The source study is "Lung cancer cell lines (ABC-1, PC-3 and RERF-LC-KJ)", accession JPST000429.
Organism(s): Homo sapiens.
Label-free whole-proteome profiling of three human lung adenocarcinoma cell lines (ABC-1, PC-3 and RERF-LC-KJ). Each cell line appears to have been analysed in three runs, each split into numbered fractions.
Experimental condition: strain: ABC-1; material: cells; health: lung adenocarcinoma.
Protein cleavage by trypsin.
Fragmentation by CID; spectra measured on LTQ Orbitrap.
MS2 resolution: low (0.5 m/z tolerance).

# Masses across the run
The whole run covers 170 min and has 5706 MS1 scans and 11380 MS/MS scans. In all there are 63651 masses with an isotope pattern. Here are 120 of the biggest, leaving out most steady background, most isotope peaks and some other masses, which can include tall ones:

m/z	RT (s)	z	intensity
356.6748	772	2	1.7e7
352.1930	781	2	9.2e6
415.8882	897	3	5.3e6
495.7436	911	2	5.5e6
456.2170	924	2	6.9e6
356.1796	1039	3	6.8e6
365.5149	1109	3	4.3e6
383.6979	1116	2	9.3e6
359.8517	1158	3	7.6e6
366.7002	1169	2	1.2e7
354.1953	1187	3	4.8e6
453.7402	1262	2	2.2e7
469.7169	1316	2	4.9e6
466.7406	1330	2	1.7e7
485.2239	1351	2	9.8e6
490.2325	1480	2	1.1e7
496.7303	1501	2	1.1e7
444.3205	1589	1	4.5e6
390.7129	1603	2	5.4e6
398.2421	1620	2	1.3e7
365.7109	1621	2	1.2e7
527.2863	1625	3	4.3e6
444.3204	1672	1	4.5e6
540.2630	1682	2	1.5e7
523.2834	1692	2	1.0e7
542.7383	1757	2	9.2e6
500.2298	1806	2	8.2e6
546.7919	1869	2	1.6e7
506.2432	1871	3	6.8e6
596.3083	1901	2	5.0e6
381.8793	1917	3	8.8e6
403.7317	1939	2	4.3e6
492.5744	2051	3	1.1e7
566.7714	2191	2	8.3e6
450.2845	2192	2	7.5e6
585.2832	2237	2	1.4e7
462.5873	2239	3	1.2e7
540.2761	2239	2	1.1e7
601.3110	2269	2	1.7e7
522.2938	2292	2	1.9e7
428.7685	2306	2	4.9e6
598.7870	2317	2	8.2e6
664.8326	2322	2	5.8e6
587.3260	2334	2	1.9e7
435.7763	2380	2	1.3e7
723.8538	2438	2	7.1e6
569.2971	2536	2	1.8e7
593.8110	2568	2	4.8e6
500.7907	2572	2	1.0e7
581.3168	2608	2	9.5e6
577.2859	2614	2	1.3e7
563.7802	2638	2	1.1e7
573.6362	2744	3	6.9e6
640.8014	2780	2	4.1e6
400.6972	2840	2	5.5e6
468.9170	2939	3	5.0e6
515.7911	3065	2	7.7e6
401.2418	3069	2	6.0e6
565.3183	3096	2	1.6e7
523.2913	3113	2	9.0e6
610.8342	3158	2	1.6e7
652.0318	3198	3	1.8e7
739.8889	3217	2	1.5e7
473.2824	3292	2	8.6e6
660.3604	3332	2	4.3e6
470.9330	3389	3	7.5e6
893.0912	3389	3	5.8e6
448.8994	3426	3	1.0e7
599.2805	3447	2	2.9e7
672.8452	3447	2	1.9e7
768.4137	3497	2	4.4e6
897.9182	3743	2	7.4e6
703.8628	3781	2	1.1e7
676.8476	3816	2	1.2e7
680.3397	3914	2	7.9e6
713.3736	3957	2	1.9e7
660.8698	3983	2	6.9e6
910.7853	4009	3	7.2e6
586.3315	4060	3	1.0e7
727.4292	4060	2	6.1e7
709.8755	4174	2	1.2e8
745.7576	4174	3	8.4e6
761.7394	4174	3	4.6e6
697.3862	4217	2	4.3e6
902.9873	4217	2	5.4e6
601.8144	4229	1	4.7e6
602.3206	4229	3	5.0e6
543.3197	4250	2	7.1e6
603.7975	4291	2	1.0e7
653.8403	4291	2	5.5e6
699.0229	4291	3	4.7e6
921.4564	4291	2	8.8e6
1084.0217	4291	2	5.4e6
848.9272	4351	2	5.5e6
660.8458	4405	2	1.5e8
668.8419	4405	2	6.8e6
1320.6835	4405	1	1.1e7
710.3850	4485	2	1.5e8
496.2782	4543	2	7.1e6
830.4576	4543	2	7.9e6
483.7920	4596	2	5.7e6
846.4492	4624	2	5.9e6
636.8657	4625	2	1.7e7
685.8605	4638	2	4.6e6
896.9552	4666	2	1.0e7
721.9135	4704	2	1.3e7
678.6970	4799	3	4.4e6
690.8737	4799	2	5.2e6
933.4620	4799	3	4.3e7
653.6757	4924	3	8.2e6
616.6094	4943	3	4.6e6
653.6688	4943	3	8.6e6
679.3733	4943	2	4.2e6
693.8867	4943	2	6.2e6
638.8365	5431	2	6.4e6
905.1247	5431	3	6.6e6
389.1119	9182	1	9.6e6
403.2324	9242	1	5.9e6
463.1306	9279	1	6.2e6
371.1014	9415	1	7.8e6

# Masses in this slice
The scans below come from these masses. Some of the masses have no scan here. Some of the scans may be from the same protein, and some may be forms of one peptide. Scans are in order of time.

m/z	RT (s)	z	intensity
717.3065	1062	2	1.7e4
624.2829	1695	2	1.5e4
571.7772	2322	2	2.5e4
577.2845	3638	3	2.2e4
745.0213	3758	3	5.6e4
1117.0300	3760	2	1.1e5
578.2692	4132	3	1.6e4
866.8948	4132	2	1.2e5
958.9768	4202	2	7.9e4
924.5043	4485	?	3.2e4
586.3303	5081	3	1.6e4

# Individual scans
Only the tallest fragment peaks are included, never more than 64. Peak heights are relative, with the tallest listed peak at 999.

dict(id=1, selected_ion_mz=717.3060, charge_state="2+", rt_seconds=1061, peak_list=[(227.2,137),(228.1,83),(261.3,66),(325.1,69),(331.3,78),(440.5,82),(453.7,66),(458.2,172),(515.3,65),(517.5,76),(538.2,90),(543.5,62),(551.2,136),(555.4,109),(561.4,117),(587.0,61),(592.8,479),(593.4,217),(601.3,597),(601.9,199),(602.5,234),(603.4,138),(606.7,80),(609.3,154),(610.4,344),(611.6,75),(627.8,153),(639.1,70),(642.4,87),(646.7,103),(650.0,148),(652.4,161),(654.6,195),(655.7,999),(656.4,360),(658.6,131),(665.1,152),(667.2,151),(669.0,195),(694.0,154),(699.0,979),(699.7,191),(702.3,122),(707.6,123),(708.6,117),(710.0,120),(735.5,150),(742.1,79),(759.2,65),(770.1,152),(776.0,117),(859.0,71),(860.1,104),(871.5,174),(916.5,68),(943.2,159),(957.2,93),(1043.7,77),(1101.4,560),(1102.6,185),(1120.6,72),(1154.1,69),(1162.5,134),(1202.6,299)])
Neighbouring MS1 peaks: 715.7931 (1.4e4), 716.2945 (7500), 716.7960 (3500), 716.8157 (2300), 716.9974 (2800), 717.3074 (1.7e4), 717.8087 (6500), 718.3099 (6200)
Top hit: GC[+71.0371]TPSGEGADSEPR (0.90)
Peak annotations: 1101.4 y11; 592.8 y12-H2O^2; 1202.6 y12; 601.9 y12^2; 551.2 y11^2; 1162.5 b12; 860.1 y8; 742.1 b8-H2O

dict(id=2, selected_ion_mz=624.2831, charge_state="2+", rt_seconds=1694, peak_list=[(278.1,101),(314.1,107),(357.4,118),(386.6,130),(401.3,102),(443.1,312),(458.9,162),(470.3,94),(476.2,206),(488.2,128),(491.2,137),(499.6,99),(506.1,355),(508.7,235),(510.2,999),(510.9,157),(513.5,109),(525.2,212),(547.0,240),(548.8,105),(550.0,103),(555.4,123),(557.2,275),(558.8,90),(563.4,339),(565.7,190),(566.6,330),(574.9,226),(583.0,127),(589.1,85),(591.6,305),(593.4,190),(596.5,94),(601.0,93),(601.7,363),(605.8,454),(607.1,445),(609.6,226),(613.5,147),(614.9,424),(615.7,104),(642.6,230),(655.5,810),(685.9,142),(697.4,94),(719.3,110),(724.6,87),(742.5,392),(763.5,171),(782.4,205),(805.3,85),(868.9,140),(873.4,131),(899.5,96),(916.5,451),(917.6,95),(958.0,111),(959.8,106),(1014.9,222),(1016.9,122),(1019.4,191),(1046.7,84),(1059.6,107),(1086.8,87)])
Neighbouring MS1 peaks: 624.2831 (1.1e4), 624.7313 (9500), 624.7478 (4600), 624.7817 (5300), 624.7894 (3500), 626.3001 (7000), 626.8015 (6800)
Top hit: MTVC[+71.0371]SPDGPGGR (0.90)
Peak annotations: 655.5 y7; 916.5 y9; 614.9 prec-H2O^2; 742.5 y8; 506.1 b4; 443.1 y5; 593.4 b5; 458.9 y9^2; 488.2 b4-H2O; 314.1 b3-H2O; 899.5 y9-NH3; 917.6 y9 isotope; 805.3 b7

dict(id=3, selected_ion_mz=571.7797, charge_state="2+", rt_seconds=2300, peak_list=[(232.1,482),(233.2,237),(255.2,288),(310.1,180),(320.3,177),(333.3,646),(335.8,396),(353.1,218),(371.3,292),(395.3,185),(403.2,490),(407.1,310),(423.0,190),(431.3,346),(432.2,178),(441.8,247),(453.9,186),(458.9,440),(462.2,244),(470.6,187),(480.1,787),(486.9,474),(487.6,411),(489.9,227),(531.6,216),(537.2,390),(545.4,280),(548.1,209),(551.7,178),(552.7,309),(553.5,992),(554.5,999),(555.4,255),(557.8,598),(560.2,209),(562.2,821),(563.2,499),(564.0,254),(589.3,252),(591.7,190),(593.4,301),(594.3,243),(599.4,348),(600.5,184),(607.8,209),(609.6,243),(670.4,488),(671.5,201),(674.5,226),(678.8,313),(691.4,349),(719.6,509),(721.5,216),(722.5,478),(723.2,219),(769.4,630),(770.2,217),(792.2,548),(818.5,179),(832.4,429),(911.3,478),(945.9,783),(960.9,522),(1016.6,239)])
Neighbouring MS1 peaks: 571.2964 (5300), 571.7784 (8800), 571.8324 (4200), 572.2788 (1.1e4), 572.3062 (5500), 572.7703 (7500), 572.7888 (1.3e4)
Top hit: unassigned

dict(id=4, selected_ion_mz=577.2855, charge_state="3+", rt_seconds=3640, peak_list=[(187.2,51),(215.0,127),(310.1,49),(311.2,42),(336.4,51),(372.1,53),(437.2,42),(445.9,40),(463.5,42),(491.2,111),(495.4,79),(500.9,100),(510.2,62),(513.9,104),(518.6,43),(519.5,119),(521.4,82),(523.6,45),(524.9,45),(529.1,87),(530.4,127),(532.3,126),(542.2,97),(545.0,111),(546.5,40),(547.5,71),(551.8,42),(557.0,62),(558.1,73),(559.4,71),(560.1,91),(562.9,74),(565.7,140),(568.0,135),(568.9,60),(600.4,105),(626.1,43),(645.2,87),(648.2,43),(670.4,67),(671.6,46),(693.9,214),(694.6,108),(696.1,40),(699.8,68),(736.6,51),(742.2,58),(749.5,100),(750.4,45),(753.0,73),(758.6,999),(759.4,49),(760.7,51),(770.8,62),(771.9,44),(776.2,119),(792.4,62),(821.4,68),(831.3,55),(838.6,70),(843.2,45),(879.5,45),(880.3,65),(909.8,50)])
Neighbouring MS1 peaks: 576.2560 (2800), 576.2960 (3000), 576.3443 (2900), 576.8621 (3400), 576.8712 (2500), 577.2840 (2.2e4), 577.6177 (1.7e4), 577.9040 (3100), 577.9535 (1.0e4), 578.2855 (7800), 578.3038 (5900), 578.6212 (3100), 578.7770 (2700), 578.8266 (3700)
Top hit: DVESC[+71.0371]HDMAALNILK (0.90)
Peak annotations: 758.6 y13^2; 693.9 y12^2; 565.7 b10^2; 530.4 b9^2; 215.0 b2; 600.4 y5; 749.5 y13-H2O^2; 521.4 b9-H2O^2; 792.4 b14^2; 742.2 b6

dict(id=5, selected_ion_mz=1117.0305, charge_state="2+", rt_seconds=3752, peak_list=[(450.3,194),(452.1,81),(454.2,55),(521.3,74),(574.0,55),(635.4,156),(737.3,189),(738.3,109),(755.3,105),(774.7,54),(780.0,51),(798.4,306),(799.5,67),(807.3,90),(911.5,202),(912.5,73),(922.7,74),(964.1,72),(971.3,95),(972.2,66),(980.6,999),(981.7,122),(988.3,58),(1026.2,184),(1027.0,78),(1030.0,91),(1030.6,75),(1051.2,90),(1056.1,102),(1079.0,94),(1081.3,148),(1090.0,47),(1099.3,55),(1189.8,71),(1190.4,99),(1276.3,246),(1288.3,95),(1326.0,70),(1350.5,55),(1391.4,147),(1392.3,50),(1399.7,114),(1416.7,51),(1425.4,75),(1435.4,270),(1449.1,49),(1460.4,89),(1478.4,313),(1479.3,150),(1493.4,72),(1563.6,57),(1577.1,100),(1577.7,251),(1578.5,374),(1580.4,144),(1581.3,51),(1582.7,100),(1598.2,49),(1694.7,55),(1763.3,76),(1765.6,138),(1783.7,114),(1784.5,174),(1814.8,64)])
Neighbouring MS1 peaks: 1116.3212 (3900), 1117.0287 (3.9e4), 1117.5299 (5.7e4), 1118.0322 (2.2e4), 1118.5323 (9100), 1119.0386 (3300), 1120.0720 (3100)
Top hit: SSVPVSVVSDSYDIYNAC[+71.0371]EK (0.90)
Peak annotations: 980.6 y17^2; 1478.4 y12; 798.4 y6; 1435.4 b14; 1577.7 y13; 1276.3 y10; 911.5 y7; 450.3 y3; 737.3 b8-H2O; 1026.2 y8; 635.4 y5; 1479.3 y12 isotope; 1391.4 y11; 1765.6 b17-H2O; 1783.7 b17; 738.3 b8-H2O isotope; 755.3 b8; 971.3 y17-H2O^2; 1030.0 y18^2; 1460.4 y12-H2O; 452.1 b5-H2O; 521.3 y4; 912.5 y7 isotope; 799.5 y6 isotope; 1694.7 b16-H2O; 1392.3 y11 isotope

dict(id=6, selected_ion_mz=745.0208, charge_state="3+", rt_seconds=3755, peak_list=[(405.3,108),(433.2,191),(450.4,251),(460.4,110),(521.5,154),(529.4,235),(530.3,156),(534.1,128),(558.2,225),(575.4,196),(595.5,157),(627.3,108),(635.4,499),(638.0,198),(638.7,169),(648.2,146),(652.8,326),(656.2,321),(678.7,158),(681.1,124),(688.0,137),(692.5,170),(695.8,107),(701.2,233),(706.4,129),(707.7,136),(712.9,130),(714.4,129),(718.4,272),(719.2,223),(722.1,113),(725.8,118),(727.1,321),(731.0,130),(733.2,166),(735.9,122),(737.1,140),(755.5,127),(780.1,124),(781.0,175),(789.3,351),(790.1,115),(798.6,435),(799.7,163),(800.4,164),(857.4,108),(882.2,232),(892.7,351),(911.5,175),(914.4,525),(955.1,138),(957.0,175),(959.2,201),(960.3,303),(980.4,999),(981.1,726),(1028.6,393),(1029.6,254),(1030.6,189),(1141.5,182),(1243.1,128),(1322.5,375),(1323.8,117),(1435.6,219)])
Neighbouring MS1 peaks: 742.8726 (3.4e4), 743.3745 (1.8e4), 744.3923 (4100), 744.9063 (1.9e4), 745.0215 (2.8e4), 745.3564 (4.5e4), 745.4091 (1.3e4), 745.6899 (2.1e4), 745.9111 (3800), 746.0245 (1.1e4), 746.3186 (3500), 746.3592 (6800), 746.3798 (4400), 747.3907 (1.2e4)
Same neutral mass as scan 5, in a different charge state and at about the same time. Shared peaks include scan 5's b8, b14, y3, y4, y5, y6, y7 and y17^2.
Top hit: SSVPVSVVSDSYDIYNAC[+71.0371]EK (0.90)
Peak annotations: 980.4 y17^2; 635.4 y5; 798.6 y6; 1322.5 b13; 789.3 y13^2; 892.7 b17^2; 652.8 b13-H2O^2; 656.2 b7; 718.4 b14^2; 450.4 y3; 1435.6 b14; 433.2 y3-NH3; 911.5 y7; 638.7 y10^2; 799.7 y6 isotope; 595.5 y9^2 or b12-H2O^2; 521.5 y4; 755.5 b8

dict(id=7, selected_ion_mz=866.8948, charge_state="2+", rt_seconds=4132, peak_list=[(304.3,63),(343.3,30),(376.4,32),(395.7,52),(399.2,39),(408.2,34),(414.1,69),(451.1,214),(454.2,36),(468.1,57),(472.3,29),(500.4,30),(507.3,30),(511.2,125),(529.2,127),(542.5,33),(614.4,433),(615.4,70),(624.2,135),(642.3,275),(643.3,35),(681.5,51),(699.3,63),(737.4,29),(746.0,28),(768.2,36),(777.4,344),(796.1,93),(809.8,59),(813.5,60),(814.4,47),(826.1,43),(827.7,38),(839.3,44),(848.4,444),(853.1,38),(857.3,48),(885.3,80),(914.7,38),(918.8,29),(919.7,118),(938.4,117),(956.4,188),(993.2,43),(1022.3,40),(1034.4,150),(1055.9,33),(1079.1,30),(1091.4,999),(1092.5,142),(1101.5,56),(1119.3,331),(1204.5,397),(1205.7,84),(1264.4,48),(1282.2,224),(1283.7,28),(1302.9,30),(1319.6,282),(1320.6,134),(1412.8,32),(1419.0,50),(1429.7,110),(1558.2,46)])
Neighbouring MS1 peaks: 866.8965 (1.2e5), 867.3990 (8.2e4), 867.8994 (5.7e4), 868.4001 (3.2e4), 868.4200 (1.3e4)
Top hit: AAGDVDIGDAAYYFER (0.90)
Peak annotations: 1091.4 y9; 848.4 y6; 614.4 y4; 1204.5 y10; 777.4 y5; 1119.3 b12; 1319.6 y11; 642.3 b7; 451.1 y3; 956.4 b11; 1034.4 y8; 1092.5 y9 isotope; 624.2 b7-H2O; 1320.6 y11 isotope; 529.2 b6; 511.2 b6-H2O; 919.7 y7; 938.4 b11-H2O; 1429.7 b14; 796.1 y14^2; 885.3 b10; 615.4 y4 isotope; 414.1 b5; 304.3 y2; 699.3 b8; 1101.5 b12-H2O; 857.3 a10; 1264.4 b13-H2O; 643.3 b7 isotope

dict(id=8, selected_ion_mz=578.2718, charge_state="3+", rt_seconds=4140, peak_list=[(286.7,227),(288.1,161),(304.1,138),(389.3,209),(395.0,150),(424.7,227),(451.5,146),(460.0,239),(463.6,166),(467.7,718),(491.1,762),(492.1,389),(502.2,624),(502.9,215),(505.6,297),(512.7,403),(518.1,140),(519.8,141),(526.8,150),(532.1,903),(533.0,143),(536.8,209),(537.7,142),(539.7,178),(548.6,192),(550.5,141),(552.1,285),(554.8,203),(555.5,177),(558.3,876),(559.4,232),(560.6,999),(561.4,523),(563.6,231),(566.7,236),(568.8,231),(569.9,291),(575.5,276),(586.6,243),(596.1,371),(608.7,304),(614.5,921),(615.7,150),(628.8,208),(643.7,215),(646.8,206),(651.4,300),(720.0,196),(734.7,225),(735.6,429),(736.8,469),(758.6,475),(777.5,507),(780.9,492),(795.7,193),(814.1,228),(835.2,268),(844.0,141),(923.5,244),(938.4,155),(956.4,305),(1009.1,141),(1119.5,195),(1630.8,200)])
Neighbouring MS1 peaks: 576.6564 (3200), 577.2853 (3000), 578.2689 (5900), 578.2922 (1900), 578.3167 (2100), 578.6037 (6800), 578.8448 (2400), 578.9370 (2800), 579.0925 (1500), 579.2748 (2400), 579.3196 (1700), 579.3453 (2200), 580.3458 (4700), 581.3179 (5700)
Same neutral mass as scan 7, in a different charge state and at about the same time. Shared peaks include that scan's b11, b12, y2, y3, y4 and y5.
Top hit: AAGDVDIGDAAYYFER (0.99)
Peak annotations: 560.6 b12^2; 614.5 y4; 777.5 y5; 956.4 b11; 389.3 y5^2; 1119.5 b12; 615.7 y4 isotope; 451.5 y3; 518.1 y8^2; 304.1 y2

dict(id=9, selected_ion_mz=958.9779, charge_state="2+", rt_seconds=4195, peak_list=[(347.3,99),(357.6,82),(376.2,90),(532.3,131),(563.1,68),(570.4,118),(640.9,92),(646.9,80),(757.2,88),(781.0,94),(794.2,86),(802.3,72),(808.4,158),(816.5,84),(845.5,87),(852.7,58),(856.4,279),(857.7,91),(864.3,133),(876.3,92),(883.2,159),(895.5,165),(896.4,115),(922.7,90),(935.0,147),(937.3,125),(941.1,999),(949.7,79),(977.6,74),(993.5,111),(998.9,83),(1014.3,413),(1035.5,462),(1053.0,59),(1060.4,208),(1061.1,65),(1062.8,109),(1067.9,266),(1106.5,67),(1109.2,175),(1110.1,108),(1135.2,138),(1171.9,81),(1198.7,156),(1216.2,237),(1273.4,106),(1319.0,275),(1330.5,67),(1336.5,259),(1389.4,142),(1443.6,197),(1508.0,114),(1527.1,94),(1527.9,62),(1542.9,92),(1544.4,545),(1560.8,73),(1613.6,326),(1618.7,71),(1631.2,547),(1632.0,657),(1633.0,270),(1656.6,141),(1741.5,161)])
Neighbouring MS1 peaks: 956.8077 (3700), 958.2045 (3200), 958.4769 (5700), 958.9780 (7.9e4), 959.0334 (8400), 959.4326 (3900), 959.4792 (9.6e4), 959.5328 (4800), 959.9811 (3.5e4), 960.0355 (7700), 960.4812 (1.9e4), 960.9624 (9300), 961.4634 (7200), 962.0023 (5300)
Top hit: TTSGYAGGLSSAYGGLTSPGL (0.99)
Peak annotations: 1544.4 b17; 1035.5 b12-H2O; 1613.6 b18-H2O; 1336.5 y15; 1216.2 b13; 1443.6 b16; 1109.2 y12; 895.5 b10; 808.4 b9; 864.3 y9; 896.4 b10 isotope; 1110.1 y12 isotope; 1273.4 b14; 949.7 prec-H2O^2; 563.1 b6-H2O; 1330.5 b15

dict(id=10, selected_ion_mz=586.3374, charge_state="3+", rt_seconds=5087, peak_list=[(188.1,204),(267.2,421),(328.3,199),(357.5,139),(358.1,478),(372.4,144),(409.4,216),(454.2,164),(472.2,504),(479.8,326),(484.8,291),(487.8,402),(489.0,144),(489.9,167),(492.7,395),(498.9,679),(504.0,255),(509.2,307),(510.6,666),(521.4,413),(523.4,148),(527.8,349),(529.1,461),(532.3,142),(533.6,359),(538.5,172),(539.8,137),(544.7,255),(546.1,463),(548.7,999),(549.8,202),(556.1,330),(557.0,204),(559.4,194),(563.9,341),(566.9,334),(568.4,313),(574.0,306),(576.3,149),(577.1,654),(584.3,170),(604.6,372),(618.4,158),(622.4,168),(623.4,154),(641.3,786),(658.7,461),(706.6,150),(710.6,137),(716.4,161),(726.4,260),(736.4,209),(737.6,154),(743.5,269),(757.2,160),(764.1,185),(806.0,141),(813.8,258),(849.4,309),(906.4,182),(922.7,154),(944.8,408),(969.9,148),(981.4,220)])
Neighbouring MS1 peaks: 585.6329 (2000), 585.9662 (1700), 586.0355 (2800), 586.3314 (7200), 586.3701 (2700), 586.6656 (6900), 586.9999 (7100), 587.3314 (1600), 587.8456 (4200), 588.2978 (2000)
Top hit: not identified

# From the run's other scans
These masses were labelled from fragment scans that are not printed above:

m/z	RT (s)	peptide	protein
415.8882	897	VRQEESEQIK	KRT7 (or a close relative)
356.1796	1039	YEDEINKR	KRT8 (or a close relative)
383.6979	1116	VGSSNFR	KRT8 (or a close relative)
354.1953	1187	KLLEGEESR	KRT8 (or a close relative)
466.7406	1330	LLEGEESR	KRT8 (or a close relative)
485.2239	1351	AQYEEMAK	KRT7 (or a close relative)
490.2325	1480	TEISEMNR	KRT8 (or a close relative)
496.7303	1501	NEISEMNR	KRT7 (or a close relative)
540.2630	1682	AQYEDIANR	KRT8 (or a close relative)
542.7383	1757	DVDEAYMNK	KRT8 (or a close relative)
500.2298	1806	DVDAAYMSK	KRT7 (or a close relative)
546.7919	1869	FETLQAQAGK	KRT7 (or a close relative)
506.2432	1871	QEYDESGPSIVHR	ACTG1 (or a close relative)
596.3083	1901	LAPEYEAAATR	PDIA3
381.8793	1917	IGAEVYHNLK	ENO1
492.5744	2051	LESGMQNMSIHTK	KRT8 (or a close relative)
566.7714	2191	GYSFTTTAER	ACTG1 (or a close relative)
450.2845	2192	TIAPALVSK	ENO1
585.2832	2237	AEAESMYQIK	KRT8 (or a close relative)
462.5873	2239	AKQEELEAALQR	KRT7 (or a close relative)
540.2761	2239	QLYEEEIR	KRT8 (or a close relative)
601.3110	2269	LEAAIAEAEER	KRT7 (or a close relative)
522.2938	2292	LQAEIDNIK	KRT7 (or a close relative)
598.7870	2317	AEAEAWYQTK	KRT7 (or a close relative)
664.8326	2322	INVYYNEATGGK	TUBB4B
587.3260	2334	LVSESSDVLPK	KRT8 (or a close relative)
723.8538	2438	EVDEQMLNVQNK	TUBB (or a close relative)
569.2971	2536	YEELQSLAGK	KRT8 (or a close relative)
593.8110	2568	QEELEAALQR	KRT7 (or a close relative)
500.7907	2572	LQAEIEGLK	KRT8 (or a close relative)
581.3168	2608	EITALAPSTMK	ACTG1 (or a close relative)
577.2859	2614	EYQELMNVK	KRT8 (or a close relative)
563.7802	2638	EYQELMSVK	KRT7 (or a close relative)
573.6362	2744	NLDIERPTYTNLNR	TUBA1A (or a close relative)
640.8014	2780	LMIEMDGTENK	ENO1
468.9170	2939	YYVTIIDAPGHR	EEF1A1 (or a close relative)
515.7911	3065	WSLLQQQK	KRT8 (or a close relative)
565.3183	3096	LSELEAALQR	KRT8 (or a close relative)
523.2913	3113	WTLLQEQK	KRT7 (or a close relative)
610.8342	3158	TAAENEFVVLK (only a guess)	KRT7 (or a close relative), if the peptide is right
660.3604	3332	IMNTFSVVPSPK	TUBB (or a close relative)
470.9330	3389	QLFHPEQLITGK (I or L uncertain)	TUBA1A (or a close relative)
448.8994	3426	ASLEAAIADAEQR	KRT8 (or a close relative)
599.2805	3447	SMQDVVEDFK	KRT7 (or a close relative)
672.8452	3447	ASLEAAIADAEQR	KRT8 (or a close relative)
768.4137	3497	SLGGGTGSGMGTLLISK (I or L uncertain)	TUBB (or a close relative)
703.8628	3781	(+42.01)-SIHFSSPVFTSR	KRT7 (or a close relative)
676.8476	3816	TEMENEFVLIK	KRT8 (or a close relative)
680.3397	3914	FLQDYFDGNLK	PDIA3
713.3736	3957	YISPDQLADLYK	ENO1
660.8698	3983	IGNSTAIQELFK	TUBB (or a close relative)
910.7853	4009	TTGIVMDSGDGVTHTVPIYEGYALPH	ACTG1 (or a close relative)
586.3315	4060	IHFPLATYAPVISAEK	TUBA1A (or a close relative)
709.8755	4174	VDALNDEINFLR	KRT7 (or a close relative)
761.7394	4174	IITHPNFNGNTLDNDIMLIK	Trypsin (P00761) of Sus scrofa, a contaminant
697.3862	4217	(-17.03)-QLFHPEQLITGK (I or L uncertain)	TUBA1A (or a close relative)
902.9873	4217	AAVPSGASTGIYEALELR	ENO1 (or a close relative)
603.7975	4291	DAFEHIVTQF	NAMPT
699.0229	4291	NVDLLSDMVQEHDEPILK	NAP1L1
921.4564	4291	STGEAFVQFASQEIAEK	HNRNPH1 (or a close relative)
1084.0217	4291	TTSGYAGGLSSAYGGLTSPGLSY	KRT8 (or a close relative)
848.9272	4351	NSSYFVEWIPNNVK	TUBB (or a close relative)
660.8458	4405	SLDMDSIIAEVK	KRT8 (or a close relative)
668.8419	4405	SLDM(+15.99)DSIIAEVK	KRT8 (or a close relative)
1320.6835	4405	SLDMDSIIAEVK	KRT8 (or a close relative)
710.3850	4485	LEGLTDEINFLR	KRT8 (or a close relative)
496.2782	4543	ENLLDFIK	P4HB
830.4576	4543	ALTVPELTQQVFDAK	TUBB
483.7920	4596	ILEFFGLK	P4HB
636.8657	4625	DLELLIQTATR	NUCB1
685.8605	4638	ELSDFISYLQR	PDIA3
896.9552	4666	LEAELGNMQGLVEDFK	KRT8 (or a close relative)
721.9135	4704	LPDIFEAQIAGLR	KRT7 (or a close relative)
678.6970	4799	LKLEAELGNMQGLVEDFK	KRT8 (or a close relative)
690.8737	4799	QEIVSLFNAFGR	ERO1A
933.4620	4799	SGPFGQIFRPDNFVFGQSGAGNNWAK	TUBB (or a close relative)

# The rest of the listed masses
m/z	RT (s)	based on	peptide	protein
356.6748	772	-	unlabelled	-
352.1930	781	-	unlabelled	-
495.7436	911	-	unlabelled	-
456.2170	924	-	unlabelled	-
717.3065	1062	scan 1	GC[+71.0371]TPSGEGADSEPR	GPKOW
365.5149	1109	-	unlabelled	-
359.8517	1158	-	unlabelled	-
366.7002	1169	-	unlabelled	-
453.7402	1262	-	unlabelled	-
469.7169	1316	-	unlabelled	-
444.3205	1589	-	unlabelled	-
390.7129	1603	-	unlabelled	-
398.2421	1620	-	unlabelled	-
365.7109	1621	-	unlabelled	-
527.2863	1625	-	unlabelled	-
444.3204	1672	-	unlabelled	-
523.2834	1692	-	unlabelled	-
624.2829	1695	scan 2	MTVC[+71.0371]SPDGPGGR	TACSTD2
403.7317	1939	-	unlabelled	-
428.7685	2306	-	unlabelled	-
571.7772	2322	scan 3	unlabelled	-
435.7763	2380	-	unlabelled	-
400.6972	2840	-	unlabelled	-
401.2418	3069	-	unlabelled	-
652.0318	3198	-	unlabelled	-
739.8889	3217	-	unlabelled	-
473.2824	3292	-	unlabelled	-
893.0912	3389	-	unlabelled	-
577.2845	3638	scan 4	DVESC[+71.0371]HDMAALNILK	STAU1
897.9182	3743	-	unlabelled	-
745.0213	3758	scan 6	SSVPVSVVSDSYDIYNAC[+71.0371]EK	NAMPT
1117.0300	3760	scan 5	SSVPVSVVSDSYDIYNAC[+71.0371]EK	NAMPT
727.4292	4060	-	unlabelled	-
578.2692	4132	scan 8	AAGDVDIGDAAYYFER	TACSTD2
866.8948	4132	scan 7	AAGDVDIGDAAYYFER	TACSTD2
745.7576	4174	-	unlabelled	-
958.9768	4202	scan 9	TTSGYAGGLSSAYGGLTSPGL	KRT8 (or a close relative)
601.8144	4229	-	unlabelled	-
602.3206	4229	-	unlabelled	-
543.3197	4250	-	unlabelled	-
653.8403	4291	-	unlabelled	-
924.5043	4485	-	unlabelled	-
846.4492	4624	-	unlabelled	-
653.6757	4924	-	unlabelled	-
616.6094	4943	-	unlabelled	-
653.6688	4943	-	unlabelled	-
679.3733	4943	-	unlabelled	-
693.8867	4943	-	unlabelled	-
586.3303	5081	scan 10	unlabelled	-
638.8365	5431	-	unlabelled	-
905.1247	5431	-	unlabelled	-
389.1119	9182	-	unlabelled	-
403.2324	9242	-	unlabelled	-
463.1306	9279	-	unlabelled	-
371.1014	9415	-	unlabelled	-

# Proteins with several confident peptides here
- Scans 2, 7 and 8: 2 peptides of Tumor-associated calcium signal transducer 2 (TACSTD2, P09758). These scans cover residues 41-52 and 213-228 of its 323 residues.